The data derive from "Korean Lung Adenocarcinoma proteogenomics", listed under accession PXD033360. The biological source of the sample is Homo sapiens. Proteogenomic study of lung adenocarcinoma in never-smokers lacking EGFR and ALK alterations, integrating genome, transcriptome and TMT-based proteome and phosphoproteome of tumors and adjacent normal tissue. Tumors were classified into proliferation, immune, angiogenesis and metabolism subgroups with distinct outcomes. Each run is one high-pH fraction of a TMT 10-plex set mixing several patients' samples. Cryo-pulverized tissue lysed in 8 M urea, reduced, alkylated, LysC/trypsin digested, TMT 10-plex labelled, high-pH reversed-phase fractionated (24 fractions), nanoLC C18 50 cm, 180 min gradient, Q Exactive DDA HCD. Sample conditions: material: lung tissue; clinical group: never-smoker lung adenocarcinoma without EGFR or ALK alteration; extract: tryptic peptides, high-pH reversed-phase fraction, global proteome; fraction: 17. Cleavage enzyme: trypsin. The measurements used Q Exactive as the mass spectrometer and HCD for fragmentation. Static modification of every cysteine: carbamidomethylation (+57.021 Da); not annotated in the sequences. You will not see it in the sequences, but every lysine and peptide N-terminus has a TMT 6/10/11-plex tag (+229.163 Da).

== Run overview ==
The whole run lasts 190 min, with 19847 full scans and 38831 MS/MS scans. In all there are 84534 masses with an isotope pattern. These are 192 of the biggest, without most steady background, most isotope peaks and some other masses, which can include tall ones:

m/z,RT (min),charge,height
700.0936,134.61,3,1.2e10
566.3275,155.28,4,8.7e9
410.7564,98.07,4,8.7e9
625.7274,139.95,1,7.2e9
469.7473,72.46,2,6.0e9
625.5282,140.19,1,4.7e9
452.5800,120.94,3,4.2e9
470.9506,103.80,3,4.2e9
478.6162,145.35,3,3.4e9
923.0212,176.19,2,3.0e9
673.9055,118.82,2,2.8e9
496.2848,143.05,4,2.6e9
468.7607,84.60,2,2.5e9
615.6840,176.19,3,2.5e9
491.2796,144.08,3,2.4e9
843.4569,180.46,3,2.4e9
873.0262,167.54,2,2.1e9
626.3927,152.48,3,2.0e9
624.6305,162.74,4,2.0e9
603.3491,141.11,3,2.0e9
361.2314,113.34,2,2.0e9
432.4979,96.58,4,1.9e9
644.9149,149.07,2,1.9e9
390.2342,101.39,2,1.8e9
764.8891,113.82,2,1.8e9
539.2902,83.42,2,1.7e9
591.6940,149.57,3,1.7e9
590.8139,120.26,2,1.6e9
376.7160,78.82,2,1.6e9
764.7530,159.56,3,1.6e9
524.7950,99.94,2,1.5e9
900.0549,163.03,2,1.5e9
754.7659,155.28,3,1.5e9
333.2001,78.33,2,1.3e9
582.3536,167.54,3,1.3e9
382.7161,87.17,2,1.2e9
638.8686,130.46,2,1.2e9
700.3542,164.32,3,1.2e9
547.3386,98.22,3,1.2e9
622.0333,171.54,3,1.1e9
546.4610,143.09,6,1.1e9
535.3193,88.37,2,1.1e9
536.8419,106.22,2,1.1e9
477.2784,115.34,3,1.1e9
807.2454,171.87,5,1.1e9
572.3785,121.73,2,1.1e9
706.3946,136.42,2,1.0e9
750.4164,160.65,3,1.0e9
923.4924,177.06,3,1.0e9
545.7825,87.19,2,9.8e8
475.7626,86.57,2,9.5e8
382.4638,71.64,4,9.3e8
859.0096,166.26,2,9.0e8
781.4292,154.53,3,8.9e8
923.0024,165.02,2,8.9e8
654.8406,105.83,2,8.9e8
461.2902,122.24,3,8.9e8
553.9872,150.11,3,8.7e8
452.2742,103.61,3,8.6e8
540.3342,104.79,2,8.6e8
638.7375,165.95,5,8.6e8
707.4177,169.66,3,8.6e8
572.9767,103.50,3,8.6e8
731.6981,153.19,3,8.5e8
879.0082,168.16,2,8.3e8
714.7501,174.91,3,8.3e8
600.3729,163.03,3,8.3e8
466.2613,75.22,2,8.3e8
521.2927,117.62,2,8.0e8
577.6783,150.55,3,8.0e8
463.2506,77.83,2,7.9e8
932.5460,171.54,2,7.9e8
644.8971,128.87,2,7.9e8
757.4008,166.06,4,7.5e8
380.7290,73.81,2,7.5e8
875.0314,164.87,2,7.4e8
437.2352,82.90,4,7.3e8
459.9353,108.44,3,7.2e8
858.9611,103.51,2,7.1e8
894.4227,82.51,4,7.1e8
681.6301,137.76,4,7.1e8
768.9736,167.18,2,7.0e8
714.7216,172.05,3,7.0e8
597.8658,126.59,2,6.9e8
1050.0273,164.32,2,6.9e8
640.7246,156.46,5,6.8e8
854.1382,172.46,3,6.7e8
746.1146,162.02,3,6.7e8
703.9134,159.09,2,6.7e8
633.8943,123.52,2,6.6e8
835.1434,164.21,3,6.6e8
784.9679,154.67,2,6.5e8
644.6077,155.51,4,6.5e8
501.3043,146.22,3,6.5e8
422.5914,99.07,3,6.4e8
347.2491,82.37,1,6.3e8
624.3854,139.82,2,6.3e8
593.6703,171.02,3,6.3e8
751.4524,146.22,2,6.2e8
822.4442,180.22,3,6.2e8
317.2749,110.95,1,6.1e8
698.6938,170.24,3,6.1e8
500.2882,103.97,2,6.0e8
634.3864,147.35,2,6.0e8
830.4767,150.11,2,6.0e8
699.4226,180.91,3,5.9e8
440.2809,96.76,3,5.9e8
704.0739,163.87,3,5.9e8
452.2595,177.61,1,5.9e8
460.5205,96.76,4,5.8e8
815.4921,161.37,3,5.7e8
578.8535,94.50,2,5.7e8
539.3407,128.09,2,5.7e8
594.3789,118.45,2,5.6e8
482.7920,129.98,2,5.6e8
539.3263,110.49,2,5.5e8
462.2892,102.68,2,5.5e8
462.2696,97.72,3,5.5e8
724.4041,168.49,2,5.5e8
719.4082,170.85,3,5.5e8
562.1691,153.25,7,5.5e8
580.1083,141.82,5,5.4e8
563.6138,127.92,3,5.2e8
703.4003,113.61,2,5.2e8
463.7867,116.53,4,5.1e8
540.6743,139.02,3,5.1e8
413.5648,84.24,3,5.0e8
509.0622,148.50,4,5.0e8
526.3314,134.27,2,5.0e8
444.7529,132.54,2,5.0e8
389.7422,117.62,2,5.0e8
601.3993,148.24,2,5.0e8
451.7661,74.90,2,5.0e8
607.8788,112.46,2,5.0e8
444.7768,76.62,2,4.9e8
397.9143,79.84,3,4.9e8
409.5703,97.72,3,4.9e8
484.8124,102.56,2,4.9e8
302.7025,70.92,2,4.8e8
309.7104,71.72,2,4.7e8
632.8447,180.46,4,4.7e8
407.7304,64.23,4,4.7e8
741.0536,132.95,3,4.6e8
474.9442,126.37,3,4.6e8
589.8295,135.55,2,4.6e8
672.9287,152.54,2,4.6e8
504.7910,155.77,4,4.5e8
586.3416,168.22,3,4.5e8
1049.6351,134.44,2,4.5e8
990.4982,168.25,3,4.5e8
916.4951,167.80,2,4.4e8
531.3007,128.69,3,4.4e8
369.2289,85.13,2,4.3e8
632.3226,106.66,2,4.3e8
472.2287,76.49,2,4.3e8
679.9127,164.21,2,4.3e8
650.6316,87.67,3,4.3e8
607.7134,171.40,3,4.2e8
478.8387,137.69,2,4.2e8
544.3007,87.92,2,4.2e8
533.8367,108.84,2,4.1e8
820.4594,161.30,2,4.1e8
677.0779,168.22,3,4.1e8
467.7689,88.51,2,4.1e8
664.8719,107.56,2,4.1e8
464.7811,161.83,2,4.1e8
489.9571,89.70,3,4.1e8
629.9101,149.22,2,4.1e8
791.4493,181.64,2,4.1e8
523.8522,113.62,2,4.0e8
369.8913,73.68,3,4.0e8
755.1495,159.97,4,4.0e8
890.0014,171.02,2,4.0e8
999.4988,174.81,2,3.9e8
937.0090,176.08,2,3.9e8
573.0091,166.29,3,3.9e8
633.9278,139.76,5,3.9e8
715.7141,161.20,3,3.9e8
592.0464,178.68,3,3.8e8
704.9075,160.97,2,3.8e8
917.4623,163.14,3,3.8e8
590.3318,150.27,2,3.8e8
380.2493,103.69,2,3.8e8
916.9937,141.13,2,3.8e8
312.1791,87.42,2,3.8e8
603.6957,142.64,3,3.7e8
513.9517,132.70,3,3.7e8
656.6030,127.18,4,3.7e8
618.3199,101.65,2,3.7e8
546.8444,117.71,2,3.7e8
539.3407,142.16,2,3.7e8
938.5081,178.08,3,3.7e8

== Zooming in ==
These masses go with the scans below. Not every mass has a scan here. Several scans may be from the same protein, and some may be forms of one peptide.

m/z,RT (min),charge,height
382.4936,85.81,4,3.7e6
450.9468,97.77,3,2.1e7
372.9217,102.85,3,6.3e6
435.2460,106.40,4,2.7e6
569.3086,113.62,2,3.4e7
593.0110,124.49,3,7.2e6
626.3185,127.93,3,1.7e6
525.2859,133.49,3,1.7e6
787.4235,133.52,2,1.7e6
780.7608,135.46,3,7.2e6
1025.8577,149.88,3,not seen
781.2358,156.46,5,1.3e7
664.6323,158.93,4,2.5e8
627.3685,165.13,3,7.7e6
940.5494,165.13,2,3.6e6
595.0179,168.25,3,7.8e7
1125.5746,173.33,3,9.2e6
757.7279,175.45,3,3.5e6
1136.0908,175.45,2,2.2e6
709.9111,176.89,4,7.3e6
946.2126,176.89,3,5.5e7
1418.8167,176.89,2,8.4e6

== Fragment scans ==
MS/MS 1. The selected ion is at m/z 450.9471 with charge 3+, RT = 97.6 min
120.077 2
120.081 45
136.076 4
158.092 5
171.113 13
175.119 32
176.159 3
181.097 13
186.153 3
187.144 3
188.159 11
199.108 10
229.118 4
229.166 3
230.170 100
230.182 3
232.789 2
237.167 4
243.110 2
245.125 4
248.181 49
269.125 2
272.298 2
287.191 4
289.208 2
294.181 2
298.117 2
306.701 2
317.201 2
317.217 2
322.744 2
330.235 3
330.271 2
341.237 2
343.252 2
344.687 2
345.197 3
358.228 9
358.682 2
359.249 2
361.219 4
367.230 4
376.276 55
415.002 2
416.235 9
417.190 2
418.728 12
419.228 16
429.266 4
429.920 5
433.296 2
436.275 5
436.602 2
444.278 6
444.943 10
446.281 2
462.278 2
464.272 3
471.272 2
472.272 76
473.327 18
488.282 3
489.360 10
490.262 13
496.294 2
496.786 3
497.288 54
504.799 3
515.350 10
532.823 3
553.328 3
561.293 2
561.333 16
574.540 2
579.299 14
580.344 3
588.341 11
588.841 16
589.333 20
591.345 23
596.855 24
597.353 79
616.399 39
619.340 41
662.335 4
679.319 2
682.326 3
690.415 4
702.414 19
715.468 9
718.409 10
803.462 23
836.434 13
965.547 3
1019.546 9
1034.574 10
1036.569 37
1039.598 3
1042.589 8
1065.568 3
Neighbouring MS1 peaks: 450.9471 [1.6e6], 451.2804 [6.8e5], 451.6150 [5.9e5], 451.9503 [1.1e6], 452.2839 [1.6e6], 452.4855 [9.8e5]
Annotated peaks: 376.276 y1; 317.217 y3++; 532.823 y7++; 287.191 b1; 358.228 b2; 472.272 b3; 619.340 b4; 718.409 b5; 488.282 b7++; 359.249 y1-NH3; 515.350 y2-NH3; 616.399 y3-NH3; 715.468 y4-NH3; 330.235 a2; 444.278 a3; 591.345 a4; 690.415 a5; 444.943 parent-H2O+++; 120.081 F immonium; 230.170 tag ion
Best hit: GANFVTRK
Confidence: 0.95
From: GDP-mannose 4,6 dehydratase (GMDS, O60547)

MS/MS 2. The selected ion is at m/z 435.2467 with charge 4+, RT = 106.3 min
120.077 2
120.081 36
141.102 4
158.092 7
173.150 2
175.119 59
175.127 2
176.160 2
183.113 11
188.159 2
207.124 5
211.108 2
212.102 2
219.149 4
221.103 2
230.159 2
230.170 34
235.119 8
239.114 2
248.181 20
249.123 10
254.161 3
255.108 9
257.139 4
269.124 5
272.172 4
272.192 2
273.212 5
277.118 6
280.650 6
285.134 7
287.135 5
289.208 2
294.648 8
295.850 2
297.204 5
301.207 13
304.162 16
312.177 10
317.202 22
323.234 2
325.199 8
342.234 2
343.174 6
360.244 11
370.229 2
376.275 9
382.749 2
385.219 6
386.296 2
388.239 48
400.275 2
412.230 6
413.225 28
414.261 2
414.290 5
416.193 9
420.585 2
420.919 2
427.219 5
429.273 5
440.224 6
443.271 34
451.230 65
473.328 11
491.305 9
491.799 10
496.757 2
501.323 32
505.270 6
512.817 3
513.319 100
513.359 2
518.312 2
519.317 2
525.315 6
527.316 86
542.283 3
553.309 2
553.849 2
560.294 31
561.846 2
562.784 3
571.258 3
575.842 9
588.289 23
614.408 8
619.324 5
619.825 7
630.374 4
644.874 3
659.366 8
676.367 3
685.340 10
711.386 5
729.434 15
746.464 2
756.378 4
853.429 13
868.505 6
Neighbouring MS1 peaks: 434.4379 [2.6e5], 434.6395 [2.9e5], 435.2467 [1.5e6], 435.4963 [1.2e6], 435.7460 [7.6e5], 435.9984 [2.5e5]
Annotated peaks: 175.119 y1; 304.162 y2; 451.230 y3; 588.289 y4; 294.648 y4++; 685.340 y5; 343.174 y5++; 756.378 y6; 853.429 y7; 427.219 y7++; 505.270 y8++; 562.784 y9++; 619.324 y10++; 711.386 y12++; 317.202 b1; 388.239 b2; 501.323 b3; 614.408 b4; 729.434 b5; 443.271 b6++; 491.799 b7++; 527.316 b8++; 575.842 b9++; 158.092 y1-NH3; 287.135 y2-NH3; 571.258 y4-NH3; 496.757 y8-NH3++; 370.229 b2-H2O; 868.505 b6-NH3; 518.312 b8-H2O++; 289.208 a1; 360.244 a2; 473.328 a3; 207.124 internal-PH-CO; 235.119 internal-PH; 249.123 internal-FE-CO; 254.161 internal-RP; 257.139 internal-HF-CO; 277.118 internal-FE; 285.134 internal-HF; 325.199 internal-RPA; 385.219 internal-IDR; 440.224 internal-DRPA; 120.081 F immonium; 230.170 tag ion; 619.825 y10++ 13C
Best hit: SALIDRPAPHFER
Confidence: 0.99
From: Protein 4.1 (EPB41, P11171)

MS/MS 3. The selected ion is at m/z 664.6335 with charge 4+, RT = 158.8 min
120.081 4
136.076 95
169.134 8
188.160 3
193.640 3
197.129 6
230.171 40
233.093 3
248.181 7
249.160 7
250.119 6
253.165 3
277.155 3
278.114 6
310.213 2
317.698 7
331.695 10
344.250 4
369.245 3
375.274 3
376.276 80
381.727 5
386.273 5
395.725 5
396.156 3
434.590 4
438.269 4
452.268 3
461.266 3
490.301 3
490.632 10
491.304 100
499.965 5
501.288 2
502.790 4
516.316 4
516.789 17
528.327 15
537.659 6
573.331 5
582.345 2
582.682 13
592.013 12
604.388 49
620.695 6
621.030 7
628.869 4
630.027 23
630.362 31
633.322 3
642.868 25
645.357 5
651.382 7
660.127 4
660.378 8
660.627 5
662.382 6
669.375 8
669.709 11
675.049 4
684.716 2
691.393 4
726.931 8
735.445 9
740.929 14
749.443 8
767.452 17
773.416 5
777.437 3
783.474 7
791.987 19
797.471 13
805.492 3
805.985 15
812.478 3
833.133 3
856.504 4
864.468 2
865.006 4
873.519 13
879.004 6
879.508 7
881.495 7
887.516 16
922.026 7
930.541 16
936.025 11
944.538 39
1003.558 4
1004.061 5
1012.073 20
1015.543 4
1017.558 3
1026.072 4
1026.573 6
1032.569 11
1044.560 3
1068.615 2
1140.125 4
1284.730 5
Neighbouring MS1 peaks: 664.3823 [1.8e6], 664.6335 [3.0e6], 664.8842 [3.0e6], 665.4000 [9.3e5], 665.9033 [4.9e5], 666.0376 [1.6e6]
Annotated peaks: 376.276 y1; 491.304 y2; 604.388 y3; 767.452 y4; 881.495 y5; 1044.560 y6; 386.273 b1; 193.640 b1++; 662.382 b3; 331.695 b3++; 395.725 b4++; 452.268 b5++; 1032.569 b6; 516.789 b6++; 573.331 b7++; 651.382 b8++; 434.590 b8+++; 749.443 b10++; 499.965 b10+++; 805.985 b11++; 537.659 b11+++; 887.516 b12++; 592.013 b12+++; 944.538 b13++; 630.027 b13+++; 1026.072 b14++; 1140.125 b16++; 864.468 y5-NH3; 516.316 b2-NH3; 645.357 b3-NH3; 773.416 b4-NH3; 1015.543 b6-NH3; 1284.730 b8-NH3; 642.868 b8-NH3++; 691.393 b9-NH3++; 740.929 b10-NH3++; 797.471 b11-NH3++; 879.004 b12-NH3++; 936.025 b13-NH3++; 1017.558 b14-NH3++; 660.127 parent-NH3++++; 169.134 internal-PV-CO; 197.129 internal-PV; 249.160 internal-LY-CO; 250.119 internal-YN-CO; 277.155 internal-LY; 278.114 internal-YN; 310.213 internal-PVL; 120.081 F immonium; 136.076 Y immonium; 230.171 tag ion; 630.362 b13+++ 13C; 660.378 parent-NH3++++ 13C; 660.627 parent-NH3++++ 13C2; 879.508 b12-NH3++ 13C; 1026.573 b14++ 13C
Best hit: RFEQLELRPVLYNYLDK picked at isotope +1
Confidence: 0.99
From: Complement C4-A (C4A, P0C0L4) (or a close relative)

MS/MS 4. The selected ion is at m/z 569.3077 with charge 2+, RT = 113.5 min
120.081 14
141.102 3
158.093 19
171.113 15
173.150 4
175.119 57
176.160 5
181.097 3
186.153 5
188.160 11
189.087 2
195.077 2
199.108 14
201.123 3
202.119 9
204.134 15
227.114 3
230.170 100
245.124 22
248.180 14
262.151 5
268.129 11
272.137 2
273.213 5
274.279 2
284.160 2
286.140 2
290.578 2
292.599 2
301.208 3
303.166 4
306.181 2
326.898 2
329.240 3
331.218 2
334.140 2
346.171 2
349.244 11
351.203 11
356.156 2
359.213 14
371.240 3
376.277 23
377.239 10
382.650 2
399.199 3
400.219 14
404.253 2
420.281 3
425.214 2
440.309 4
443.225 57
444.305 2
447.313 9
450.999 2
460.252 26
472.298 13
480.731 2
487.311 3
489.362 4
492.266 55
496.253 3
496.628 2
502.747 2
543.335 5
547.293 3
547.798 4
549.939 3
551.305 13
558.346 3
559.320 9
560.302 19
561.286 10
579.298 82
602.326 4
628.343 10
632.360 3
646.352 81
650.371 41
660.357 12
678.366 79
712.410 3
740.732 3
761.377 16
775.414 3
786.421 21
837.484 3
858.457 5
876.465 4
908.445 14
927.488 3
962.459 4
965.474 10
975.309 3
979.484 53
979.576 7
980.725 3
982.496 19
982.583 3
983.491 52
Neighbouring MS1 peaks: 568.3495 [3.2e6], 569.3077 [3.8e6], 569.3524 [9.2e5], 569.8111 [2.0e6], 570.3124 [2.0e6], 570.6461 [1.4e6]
Annotated peaks: 175.119 y1; 262.151 y2; 460.252 y4; 559.320 y5; 646.352 y6; 761.377 y7; 377.239 b1; 492.266 b2; 579.298 b3; 678.366 b4; 775.414 b5; 876.465 b6; 158.093 y1-NH3; 245.124 y2-NH3; 346.171 y3-NH3; 443.225 y4-NH3; 628.343 y6-H2O; 561.286 b3-H2O; 660.357 b4-H2O; 858.457 b6-H2O; 349.244 a1; 551.305 a3; 650.371 a4; 560.302 parent-H2O++; 171.113 internal-PT-CO; 181.097 internal-PT-H2O; 189.087 internal-TS; 199.108 internal-PT; 268.129 internal-PTS-H2O; 284.160 internal-SVP; 286.140 internal-PTS; 120.081 F immonium; 230.170 tag ion
Best hit: FDSVPTSR
Confidence: 0.99
From: Complement C4-A (C4A, P0C0L4) (or a close relative)

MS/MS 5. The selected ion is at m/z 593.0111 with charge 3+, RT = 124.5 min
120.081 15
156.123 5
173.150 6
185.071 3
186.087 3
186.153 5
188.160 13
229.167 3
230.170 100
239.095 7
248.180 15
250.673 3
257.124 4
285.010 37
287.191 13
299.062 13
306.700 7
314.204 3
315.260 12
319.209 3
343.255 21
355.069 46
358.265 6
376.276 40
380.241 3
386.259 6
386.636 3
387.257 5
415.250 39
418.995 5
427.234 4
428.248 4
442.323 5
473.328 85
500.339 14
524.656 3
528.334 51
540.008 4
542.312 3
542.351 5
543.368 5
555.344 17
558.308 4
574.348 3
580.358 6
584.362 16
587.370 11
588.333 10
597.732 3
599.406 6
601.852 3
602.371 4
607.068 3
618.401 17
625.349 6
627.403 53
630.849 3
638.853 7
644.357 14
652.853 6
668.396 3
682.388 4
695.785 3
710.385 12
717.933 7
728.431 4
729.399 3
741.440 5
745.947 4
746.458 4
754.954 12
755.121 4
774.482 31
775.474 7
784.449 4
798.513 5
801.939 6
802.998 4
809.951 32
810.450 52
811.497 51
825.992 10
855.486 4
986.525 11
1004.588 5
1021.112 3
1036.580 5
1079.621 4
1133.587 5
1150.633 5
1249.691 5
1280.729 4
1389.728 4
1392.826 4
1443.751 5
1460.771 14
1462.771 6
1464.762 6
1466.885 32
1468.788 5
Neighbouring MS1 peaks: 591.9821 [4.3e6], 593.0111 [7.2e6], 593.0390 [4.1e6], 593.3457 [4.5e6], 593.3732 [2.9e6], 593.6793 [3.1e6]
Annotated peaks: 376.276 y1; 473.328 y2; 602.371 y3; 1150.633 y7; 1249.691 y8; 625.349 y8++; 287.191 b1; 415.250 b2; 528.334 b3; 627.403 b4; 588.333 b8++; 652.853 b9++; 358.265 y1-H2O; 584.362 y3-H2O; 741.440 y4-NH3; 855.486 y5-NH3; 428.248 y5-NH3++; 986.525 y6-NH3; 1133.587 y7-NH3; 387.257 a2; 500.339 a3; 599.406 a4; 120.081 F immonium; 230.170 tag ion
Best hit: GQIVFMNREPK
Confidence: 0.99
From: Complement C4-A (C4A, P0C0L4) (or a close relative)

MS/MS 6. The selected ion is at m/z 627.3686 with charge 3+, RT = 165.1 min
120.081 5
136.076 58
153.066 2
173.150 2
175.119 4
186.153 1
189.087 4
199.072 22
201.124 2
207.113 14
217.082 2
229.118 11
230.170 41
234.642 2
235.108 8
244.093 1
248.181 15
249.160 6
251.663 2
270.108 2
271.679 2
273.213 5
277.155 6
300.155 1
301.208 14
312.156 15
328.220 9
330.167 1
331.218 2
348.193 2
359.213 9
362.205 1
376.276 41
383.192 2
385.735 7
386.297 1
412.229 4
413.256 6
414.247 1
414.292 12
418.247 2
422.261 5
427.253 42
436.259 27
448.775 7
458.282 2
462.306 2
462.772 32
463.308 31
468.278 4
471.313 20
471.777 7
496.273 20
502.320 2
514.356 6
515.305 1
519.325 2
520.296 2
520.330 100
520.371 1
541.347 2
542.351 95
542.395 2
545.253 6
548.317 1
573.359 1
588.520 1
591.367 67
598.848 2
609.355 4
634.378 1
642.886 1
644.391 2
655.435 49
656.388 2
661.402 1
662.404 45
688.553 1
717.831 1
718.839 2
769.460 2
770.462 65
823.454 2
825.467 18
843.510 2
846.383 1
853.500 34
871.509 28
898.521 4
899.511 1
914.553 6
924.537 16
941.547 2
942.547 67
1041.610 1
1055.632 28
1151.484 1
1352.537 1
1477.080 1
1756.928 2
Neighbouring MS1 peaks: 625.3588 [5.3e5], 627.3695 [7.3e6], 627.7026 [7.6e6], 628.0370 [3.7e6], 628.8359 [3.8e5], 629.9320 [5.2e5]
Annotated peaks: 376.276 y1; 463.308 y2; 520.330 y3; 591.367 y4; 662.404 y5; 825.467 y6; 301.208 b1; 414.292 b2; 471.313 b3; 542.351 b4; 655.435 b5; 770.462 b6; 871.509 b7; 942.547 b8; 1055.632 b9; 502.320 y3-H2O; 251.663 y3-H2O++; 573.359 y4-H2O; 644.391 y5-H2O; 853.500 b7-H2O; 924.537 b8-H2O; 273.213 a1; 386.297 a2; 514.356 a4; 843.510 a7; 914.553 a8; 189.087 internal-DT-CO; 199.072 internal-DT-H2O; 201.124 internal-LD-CO; 207.113 internal-YA-CO; 217.082 internal-DT; 229.118 internal-LD; 235.108 internal-YA; 249.160 internal-LY-CO; 277.155 internal-LY; 300.155 internal-ALD; 312.156 internal-LDT-H2O; 330.167 internal-LDT; 348.193 internal-ALY; 136.076 Y immonium; 230.170 tag ion
Best hit: ALGALDTALYAAGSK
Confidence: 0.99
From: Complement C4-A (C4A, P0C0L4) (or a close relative)

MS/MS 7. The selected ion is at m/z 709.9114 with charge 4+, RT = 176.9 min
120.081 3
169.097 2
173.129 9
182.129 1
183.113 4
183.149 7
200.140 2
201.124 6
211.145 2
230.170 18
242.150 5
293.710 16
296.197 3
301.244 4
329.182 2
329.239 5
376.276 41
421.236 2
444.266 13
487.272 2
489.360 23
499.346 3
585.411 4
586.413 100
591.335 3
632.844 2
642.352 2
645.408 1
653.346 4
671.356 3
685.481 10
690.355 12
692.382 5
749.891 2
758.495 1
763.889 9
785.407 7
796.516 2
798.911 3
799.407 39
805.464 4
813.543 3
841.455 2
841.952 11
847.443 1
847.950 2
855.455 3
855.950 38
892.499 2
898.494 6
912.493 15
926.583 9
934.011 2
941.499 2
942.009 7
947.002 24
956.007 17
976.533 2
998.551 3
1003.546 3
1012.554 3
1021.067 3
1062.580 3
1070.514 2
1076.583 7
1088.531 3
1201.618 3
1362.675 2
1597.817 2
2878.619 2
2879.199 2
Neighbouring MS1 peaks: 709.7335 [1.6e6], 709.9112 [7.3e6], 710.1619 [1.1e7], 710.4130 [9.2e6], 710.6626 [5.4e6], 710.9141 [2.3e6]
Annotated peaks: 376.276 y1; 489.360 y2; 586.413 y3; 293.710 y3++; 685.481 y4; 813.543 y5; 329.239 b1; 444.266 b2; 591.335 b3; 692.382 b4; 805.464 b5; 892.499 b6; 632.844 b9++; 690.355 b10++; 763.889 b11++; 1597.817 b12; 799.407 b12++; 855.950 b13++; 912.493 b14++; 956.007 b15++; 1012.554 b16++; 1076.583 b17++; 796.516 y5-NH3; 1362.675 b10-NH3; 847.443 b13-NH3++; 947.002 b15-H2O++; 1003.546 b16-H2O++; 301.244 a1; 173.129 internal-LS-CO; 183.113 internal-LS-H2O; 183.149 internal-PL-CO; 201.124 internal-LS; 211.145 internal-PL; 242.150 internal-LQ; 329.182 internal-SLQ; 120.081 F immonium; 230.170 tag ion; 847.950 b13-NH3++ 13C
Best hit: VDFTLSSERDFALLSLQVPLK
Confidence: 0.99
From: Complement C4-A (C4A, P0C0L4) (or a close relative)

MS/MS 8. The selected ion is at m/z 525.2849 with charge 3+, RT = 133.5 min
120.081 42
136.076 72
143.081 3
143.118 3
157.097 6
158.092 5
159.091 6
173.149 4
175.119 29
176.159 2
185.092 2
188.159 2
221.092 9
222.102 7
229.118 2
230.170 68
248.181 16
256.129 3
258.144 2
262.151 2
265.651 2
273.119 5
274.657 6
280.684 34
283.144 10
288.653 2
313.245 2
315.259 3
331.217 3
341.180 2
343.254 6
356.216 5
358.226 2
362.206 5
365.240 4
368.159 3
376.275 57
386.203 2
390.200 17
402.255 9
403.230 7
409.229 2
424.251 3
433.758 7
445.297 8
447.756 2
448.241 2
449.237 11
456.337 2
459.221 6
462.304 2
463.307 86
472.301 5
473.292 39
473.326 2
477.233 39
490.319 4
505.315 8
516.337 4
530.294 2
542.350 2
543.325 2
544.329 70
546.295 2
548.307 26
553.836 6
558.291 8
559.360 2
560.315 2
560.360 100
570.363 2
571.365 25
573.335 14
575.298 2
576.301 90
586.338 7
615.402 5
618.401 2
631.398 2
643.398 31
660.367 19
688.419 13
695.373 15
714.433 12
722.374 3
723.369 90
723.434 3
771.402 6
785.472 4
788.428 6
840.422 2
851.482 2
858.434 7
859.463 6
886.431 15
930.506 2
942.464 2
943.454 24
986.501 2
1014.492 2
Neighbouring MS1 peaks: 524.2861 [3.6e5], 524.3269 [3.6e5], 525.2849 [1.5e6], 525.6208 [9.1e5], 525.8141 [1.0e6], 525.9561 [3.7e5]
Annotated peaks: 376.275 y1; 463.307 y2; 560.360 y3; 280.684 y3++; 631.398 y4; 688.419 y5; 851.482 y6; 390.200 b1; 477.233 b2; 576.301 b3; 723.369 b4; 886.431 b5; 943.454 b6; 1014.492 b7; 445.297 y2-H2O; 542.350 y3-H2O; 459.221 b2-H2O; 558.291 b3-H2O; 362.206 a1; 449.237 a2; 548.307 a3; 695.373 a4; 858.434 a5; 986.501 a7; 157.097 internal-PS-CO; 185.092 internal-PS; 221.092 internal-YG; 256.129 internal-APS; 368.159 internal-FYG; 120.081 F immonium; 136.076 Y immonium; 230.170 tag ion
Best hit: CSVFYGAPSK
Confidence: 0.99
From: Complement C4-A (C4A, P0C0L4) (or a close relative)

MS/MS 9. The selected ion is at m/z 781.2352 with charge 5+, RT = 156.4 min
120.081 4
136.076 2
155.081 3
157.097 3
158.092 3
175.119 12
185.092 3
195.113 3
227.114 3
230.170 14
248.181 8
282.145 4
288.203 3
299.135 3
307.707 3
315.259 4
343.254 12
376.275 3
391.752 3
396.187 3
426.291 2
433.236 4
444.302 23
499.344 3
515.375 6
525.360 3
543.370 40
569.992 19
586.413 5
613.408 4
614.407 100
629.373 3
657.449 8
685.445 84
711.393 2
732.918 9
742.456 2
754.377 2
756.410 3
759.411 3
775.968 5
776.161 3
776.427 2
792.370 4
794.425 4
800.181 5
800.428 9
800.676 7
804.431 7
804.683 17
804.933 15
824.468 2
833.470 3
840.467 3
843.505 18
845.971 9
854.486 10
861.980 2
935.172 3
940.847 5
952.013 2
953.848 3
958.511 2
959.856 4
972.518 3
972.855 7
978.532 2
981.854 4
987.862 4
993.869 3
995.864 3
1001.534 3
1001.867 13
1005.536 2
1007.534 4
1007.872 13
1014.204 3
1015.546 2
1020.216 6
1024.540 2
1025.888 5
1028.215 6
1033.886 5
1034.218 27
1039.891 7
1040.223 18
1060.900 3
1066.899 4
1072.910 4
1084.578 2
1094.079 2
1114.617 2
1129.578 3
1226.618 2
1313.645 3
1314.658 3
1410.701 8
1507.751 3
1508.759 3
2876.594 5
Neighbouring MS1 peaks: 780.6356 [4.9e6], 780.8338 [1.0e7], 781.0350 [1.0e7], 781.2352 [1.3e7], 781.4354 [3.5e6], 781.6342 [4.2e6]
Annotated peaks: 175.119 y1; 288.203 y2; 629.373 y5; 742.456 y6; 843.505 y7; 1015.546 y9; 1114.617 y10; 732.918 y13++; 854.486 y15++; 569.992 y15+++; 978.532 y27+++; 1007.534 y28+++; 1039.891 y29+++; 343.254 b1; 444.302 b2; 543.370 b3; 614.407 b4; 685.445 b5; 158.092 y1-NH3; 845.971 y15-NH3++; 952.013 y17-NH3++; 426.291 b2-H2O; 525.360 b3-H2O; 315.259 a1; 515.375 a3; 586.413 a4; 657.449 a5; 155.081 internal-GP; 157.097 internal-VG; 185.092 internal-PS; 195.113 internal-PP; 282.145 internal-PPS; 299.135 internal-PSGG; 396.187 internal-PPSGG; 120.081 F immonium; 230.170 tag ion; 1007.872 y28+++ 13C; 1040.223 y29+++ 13C
Best hit: LTVAAPPSGGPGFLSIERPDSRPPRVGDTLNLNLR picked at isotope +3
Confidence: 0.99
From: Complement C4-A (C4A, P0C0L4) (or a close relative)

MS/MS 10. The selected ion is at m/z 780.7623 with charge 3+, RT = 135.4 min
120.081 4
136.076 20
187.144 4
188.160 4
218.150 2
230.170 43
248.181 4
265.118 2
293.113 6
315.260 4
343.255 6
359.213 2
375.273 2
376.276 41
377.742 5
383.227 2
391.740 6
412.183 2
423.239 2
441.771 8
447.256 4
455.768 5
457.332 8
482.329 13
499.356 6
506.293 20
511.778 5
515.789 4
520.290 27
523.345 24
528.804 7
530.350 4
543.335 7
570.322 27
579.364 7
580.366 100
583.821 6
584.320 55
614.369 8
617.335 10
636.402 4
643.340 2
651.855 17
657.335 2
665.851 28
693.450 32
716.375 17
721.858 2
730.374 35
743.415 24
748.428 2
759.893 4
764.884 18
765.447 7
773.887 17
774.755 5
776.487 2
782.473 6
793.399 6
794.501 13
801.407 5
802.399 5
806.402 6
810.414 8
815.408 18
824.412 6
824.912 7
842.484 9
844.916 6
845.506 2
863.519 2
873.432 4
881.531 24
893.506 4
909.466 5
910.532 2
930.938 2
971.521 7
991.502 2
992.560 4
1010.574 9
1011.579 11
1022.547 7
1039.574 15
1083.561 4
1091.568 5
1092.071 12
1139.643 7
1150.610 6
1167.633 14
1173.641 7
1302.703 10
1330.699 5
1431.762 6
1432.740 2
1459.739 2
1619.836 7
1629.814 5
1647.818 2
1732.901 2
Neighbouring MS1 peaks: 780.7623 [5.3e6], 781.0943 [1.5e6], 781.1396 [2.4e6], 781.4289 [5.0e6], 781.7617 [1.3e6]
Annotated peaks: 376.276 y1; 523.345 y2; 580.366 y3; 693.450 y4; 794.501 y5; 881.531 y6; 1010.574 y7; 1173.641 y8; 343.255 b1; 499.356 b2; 782.473 b5; 391.740 b5++; 910.532 b6; 455.768 b6++; 1039.574 b7; 520.290 b7++; 1167.633 b8; 584.320 b8++; 1330.699 b9; 665.851 b9++; 1459.739 b10; 730.374 b10++; 773.887 b11++; 1647.818 b12; 824.412 b12++; 909.466 b14++; 776.487 y5-H2O; 863.519 y6-H2O; 992.560 y7-H2O; 482.329 b2-NH3; 636.402 b4-NH3; 765.447 b5-NH3; 383.227 b5-NH3++; 893.506 b6-NH3; 447.256 b6-NH3++; 1022.547 b7-NH3; 511.778 b7-NH3++; 1150.610 b8-NH3; 657.335 b9-NH3++; 721.858 b10-NH3++; 764.884 b11-H2O++; 1629.814 b12-H2O; 815.408 b12-H2O++; 315.260 a1; 1011.579 a7; 1139.643 a8; 1302.703 a9; 774.755 parent-H2O+++; 265.118 internal-YE-CO; 293.113 internal-YE; 412.183 internal-PGEQ; 120.081 F immonium; 136.076 Y immonium; 230.170 tag ion; 824.912 b12++ 13C
Best hit: IRPGEQEQYESTIGFK
Confidence: 0.90
From: Protein 4.1 (EPB41, P11171)

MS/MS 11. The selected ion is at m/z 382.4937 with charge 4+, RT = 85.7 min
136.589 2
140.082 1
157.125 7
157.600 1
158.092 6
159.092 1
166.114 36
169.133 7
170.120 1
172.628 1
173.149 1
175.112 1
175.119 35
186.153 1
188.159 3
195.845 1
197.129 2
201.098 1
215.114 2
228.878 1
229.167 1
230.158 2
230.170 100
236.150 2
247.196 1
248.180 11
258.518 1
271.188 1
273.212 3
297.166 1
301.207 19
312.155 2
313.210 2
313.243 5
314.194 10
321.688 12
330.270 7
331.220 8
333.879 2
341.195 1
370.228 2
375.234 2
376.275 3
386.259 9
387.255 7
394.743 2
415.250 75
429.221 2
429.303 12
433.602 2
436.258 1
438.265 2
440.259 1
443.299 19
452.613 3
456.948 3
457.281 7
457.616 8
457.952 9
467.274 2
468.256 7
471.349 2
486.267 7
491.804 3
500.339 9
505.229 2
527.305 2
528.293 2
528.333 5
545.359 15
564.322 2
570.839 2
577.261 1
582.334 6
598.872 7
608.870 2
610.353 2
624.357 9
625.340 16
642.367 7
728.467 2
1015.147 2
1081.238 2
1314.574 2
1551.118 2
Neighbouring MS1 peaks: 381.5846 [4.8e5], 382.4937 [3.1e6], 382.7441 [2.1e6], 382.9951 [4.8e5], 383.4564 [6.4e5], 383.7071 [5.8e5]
Annotated peaks: 175.119 y1; 331.220 y2; 166.114 y2++; 642.367 y5; 321.688 y5++; 333.879 y6+++; 301.207 b1; 415.250 b2; 528.333 b3; 443.299 b4++; 598.872 b7++; 158.092 y1-NH3; 313.210 y2-H2O; 314.194 y2-NH3; 157.600 y2-NH3++; 429.221 y3-NH3; 215.114 y3-NH3++; 527.305 y4-H2O; 528.293 y4-NH3; 624.357 y5-H2O; 625.340 y5-NH3; 491.804 y6-NH3++; 273.212 a1; 387.255 a2; 500.339 a3; 169.133 internal-PV-CO; 197.129 internal-PV; 312.155 internal-PVD; 468.256 internal-PVDR; 471.349 internal-LK; 230.170 tag ion
Best hit: ANLKPVDRR
Confidence: 0.99
From: MICAL-like protein 2 (MICALL2, Q8IY33)

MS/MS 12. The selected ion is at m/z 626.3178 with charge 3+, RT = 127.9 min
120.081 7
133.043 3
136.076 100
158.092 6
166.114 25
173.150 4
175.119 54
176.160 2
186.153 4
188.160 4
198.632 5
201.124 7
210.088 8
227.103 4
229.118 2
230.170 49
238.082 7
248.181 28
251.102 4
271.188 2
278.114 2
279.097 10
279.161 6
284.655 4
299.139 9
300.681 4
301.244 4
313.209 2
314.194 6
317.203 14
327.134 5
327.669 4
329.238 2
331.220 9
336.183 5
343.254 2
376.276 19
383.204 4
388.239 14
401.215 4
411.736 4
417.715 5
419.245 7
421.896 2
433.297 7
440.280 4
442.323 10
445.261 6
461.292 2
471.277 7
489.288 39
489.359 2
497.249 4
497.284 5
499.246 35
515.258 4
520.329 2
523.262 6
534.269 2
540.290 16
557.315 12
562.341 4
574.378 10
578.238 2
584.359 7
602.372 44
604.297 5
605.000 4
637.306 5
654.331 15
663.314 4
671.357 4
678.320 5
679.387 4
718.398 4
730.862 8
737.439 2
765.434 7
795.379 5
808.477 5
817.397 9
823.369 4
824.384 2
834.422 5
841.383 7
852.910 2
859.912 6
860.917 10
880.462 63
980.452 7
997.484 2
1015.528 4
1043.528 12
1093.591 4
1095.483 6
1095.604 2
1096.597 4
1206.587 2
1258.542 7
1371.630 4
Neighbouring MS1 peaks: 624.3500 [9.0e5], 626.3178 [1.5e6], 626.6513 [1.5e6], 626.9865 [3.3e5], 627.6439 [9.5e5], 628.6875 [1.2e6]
Annotated peaks: 175.119 y1; 331.220 y2; 166.114 y2++; 557.315 y4; 279.161 y4++; 671.357 y5; 336.183 y5++; 834.422 y6; 417.715 y6++; 997.484 y7; 499.246 y7++; 317.203 b1; 388.239 b2; 489.288 b3; 602.372 b4; 765.434 b5; 880.462 b6; 1043.528 b7; 1206.587 b8; 158.092 y1-NH3; 313.209 y2-H2O; 314.194 y2-NH3; 540.290 y4-NH3; 654.331 y5-NH3; 327.669 y5-NH3++; 817.397 y6-NH3; 980.452 y7-NH3; 1095.483 y8-NH3; 1258.542 y9-NH3; 1371.630 y10-NH3; 471.277 b3-H2O; 584.359 b4-H2O; 461.292 a3; 574.378 a4; 737.439 a5; 1015.528 a7; 227.103 internal-PE; 251.102 internal-YD-CO; 278.114 internal-YN; 279.097 internal-YD; 299.139 internal-YY-CO; 327.134 internal-YY; 383.204 internal-PER; 497.249 internal-NPER; 136.076 Y immonium; 230.170 tag ion
Best hit: SATLYDYYNPERR
Confidence: 0.99
From: Complement C4-A (C4A, P0C0L4) (or a close relative)

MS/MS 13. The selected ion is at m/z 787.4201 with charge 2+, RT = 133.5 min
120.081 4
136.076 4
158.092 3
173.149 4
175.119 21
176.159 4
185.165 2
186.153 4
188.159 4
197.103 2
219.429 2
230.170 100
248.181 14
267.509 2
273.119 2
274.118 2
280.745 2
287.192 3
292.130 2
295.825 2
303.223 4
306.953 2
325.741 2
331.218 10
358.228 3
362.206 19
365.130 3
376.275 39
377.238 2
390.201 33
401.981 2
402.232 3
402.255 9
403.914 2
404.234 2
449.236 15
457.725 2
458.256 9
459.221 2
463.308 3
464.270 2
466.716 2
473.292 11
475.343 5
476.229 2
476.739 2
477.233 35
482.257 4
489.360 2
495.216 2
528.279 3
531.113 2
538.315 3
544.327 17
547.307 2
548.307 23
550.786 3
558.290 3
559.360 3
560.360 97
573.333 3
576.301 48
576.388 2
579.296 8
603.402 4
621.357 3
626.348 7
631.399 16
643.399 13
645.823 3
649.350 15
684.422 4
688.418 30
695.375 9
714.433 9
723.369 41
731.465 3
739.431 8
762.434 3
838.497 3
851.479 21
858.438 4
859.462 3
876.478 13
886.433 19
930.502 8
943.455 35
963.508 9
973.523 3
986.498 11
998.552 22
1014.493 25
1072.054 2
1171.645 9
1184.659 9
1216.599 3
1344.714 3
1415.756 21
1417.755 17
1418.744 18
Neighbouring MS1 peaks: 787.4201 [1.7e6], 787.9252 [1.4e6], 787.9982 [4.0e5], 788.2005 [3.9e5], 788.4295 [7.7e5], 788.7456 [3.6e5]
The same neutral mass as scan 8, at another charge and at about the same time. Recurring here: scan 8's b6, b7, y1, y2, y3, y4, y5 and y6.
Annotated peaks: 376.275 y1; 463.308 y2; 560.360 y3; 631.399 y4; 688.418 y5; 851.479 y6; 998.552 y7; 1184.659 y9; 390.201 b1; 477.233 b2; 576.301 b3; 723.369 b4; 886.433 b5; 943.455 b6; 1014.493 b7; 459.221 b2-H2O; 558.290 b3-H2O; 362.206 a1; 449.236 a2; 548.307 a3; 695.375 a4; 858.438 a5; 986.498 a7; 292.130 internal-YGA; 120.081 F immonium; 136.076 Y immonium; 230.170 tag ion
Best hit: CSVFYGAPSK
Confidence: 0.90
From: Complement C4-A (C4A, P0C0L4) (or a close relative)

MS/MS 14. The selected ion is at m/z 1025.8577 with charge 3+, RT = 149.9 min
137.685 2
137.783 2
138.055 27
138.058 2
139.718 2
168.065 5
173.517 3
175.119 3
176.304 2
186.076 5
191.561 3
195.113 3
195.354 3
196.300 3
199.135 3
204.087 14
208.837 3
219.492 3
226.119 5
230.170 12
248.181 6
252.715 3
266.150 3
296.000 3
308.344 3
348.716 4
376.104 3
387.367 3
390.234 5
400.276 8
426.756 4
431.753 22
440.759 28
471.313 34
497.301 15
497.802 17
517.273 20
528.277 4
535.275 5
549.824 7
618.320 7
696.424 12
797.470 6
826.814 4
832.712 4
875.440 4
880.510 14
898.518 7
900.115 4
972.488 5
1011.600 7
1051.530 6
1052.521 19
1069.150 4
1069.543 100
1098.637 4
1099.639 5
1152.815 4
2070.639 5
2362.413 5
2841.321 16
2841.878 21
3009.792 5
Annotated peaks: 175.119 y1; 517.273 y5; 618.320 y6; 875.440 y8; 972.488 y9; 1069.543 y10; 535.275 y10++; 400.276 b2; 471.313 b3; 696.424 b5; 797.470 b6; 898.518 b7; 1011.600 b8; 1098.637 b9; 1051.530 y10-H2O; 1052.521 y10-NH3; 880.510 b7-H2O; 195.113 internal-PP; 226.119 internal-PQ; 266.150 internal-PPA; 230.170 tag ion; 1099.639 b9 13C
Best hit: VAAPQTTLSSSSTSAATVDPPAWTPSASR picked at isotope +2
Confidence: 0.90
From: MICAL-like protein 2 (MICALL2, Q8IY33)

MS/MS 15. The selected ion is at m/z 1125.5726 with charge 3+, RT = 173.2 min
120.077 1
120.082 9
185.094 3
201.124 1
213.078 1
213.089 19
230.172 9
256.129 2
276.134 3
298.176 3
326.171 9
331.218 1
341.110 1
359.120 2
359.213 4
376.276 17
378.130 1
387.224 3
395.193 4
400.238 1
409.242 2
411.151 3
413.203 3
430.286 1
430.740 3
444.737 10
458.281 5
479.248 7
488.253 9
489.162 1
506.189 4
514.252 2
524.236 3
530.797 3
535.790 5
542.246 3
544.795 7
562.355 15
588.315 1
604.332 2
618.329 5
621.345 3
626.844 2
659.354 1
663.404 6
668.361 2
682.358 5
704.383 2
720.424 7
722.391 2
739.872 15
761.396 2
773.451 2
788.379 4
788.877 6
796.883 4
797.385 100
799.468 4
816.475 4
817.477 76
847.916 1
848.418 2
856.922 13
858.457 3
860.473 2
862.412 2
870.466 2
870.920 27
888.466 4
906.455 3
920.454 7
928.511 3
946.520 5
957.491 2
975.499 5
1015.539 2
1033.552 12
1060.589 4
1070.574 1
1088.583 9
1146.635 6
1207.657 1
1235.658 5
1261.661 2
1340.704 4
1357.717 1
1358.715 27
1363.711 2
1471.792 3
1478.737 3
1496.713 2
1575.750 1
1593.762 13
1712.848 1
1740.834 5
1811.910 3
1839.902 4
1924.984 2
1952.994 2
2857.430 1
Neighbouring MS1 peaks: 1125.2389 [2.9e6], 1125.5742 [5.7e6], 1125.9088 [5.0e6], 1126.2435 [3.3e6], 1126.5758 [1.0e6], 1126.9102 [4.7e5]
Annotated peaks: 376.276 y1; 562.355 y2; 663.404 y3; 720.424 y4; 817.477 y5; 409.242 y5++; 946.520 y6; 1033.552 y7; 1146.635 y8; 1261.661 y9; 1358.715 y10; 1471.792 y11; 359.213 b1; 458.281 b2; 621.345 b3; 799.468 y5-H2O; 400.238 y5-H2O++; 928.511 y6-H2O; 1015.539 y7-H2O; 1340.704 y10-H2O; 704.383 b4-CH4SO; 888.466 b6-CH4SO; 975.499 b7-CH4SO; 1088.583 b8-CH4SO; 1235.658 b9-CH4SO; 1363.711 b10-CH4SO; 1478.737 b11-CH4SO; 1593.762 b12-CH4SO; 1740.834 b13-CH4SO; 1839.902 b14-CH4SO; 1952.994 b15-CH4SO; 331.218 a1; 430.286 a2; 256.129 internal-PGT; 326.171 internal-IPD; 359.120 internal-QDD; 378.130 internal-DDF; 413.203 internal-PDIS; 506.189 internal-FQDD; 542.246 internal-PDISE; 120.082 F immonium; 230.172 tag ion
Best hit: EVYM[Oxidation]PSSIFQDDFVIPDISEPGTWK
Confidence: 0.99
From: Complement C4-A (C4A, P0C0L4) (or a close relative)

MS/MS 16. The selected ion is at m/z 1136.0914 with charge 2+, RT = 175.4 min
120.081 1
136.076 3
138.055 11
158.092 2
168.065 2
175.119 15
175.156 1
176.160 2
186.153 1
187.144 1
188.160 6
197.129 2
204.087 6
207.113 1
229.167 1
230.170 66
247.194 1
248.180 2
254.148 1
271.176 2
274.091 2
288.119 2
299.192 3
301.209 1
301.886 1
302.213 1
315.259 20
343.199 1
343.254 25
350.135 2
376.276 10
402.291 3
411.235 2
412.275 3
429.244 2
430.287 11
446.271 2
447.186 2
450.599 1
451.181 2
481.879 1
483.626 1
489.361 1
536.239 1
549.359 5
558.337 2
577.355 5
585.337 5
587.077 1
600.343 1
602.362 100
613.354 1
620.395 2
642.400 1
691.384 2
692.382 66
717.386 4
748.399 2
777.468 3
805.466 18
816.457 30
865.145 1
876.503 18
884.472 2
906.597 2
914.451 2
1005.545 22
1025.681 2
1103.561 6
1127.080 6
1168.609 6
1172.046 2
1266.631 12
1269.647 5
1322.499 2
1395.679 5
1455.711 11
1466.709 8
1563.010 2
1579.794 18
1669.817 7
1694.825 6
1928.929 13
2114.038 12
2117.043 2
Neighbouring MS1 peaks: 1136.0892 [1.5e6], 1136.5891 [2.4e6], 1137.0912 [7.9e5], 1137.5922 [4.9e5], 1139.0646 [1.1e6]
Annotated peaks: 175.119 y1; 446.271 y4; 602.362 y6; 717.386 y7; 816.457 y8; 1103.561 y11; 1266.631 y12; 1395.679 y13; 1466.709 y14; 1579.794 y15; 1694.825 y16; 1928.929 y18; 343.254 b1; 430.287 b2; 577.355 b3; 692.382 b4; 805.466 b5; 876.503 b6; 1005.545 b7; 1168.609 b8; 1269.647 b9; 1455.711 b11; 1669.817 b13; 158.092 y1-NH3; 271.176 y2-NH3; 429.244 y4-NH3; 585.337 y6-NH3; 914.451 y9-NH3; 412.275 b2-H2O; 315.259 a1; 402.291 a2; 549.359 a3; 777.468 a5; 1127.080 parent-H2O++; 288.119 internal-TAD; 350.135 internal-SFD; 451.181 internal-YTAD; 120.081 F immonium; 136.076 Y immonium; 230.170 tag ion
Best hit: ISFDLAEYTADVDGVGTLR
Confidence: 0.99
From: GDP-mannose 4,6 dehydratase (GMDS, O60547)

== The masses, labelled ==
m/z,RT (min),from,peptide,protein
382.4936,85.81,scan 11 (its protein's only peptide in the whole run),ANLKPVDRR,MICALL2 (rests on one peptide)
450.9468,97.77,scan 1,GANFVTRK,GMDS
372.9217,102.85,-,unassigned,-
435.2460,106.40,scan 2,SALIDRPAPHFER,EPB41
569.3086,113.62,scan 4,FDSVPTSR,C4A (or a close relative)
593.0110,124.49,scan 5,GQIVFMNREPK,C4A (or a close relative)
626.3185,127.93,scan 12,SATLYDYYNPERR,C4A (or a close relative)
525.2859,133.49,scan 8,CSVFYGAPSK,C4A (or a close relative)
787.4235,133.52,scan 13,CSVFYGAPSK,C4A (or a close relative)
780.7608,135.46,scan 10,IRPGEQEQYESTIGFK,EPB41
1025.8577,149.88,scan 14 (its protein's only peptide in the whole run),VAAPQTTLSSSSTSAATVDPPAWTPSASR picked at isotope +2,MICALL2 (rests on one peptide)
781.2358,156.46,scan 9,LTVAAPPSGGPGFLSIERPDSRPPRVGDTLNLNLR picked at isotope +3,C4A (or a close relative)
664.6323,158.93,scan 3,RFEQLELRPVLYNYLDK picked at isotope +1,C4A (or a close relative)
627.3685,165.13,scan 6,ALGALDTALYAAGSK,C4A (or a close relative)
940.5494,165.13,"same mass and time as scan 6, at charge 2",ALGALDTALYAAGSK,C4A (or a close relative)
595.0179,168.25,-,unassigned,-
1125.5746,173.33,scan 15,EVYM[Oxidation]PSSIFQDDFVIPDISEPGTWK,C4A (or a close relative)
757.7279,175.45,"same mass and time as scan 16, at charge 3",ISFDLAEYTADVDGVGTLR,GMDS
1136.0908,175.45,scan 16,ISFDLAEYTADVDGVGTLR,GMDS
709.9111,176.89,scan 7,VDFTLSSERDFALLSLQVPLK,C4A (or a close relative)
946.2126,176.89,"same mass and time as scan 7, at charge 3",VDFTLSSERDFALLSLQVPLK,C4A (or a close relative)
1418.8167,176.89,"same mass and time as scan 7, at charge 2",VDFTLSSERDFALLSLQVPLK,C4A (or a close relative)

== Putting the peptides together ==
- Scans 1 and 16: 2 peptides of GDP-mannose 4,6 dehydratase (GMDS, O60547). These scans cover residues 116-134 and 215-222 of its 372 residues.
- Scans 2 and 10: 2 peptides of Protein 4.1 (EPB41, P11171). These scans cover residues 451-466 and 521-533 of its 864 residues.
- Scans 3, 4, 5, 6, 7, 8, 9, 12, 13 and 15: 9 peptides of Complement C4-A (C4A, P0C0L4). These scans cover residues 72-92, 190-214, 460-494, 513-523, 600-614, 845-861, 1526-1533 and 1553-1575 of its 1744 residues. Each could also come from a close relative.
- Scans 11 and 14: 2 peptides of MICAL-like protein 2 (MICALL2, Q8IY33). These scans cover residues 384-412 and 589-597 of its 904 residues.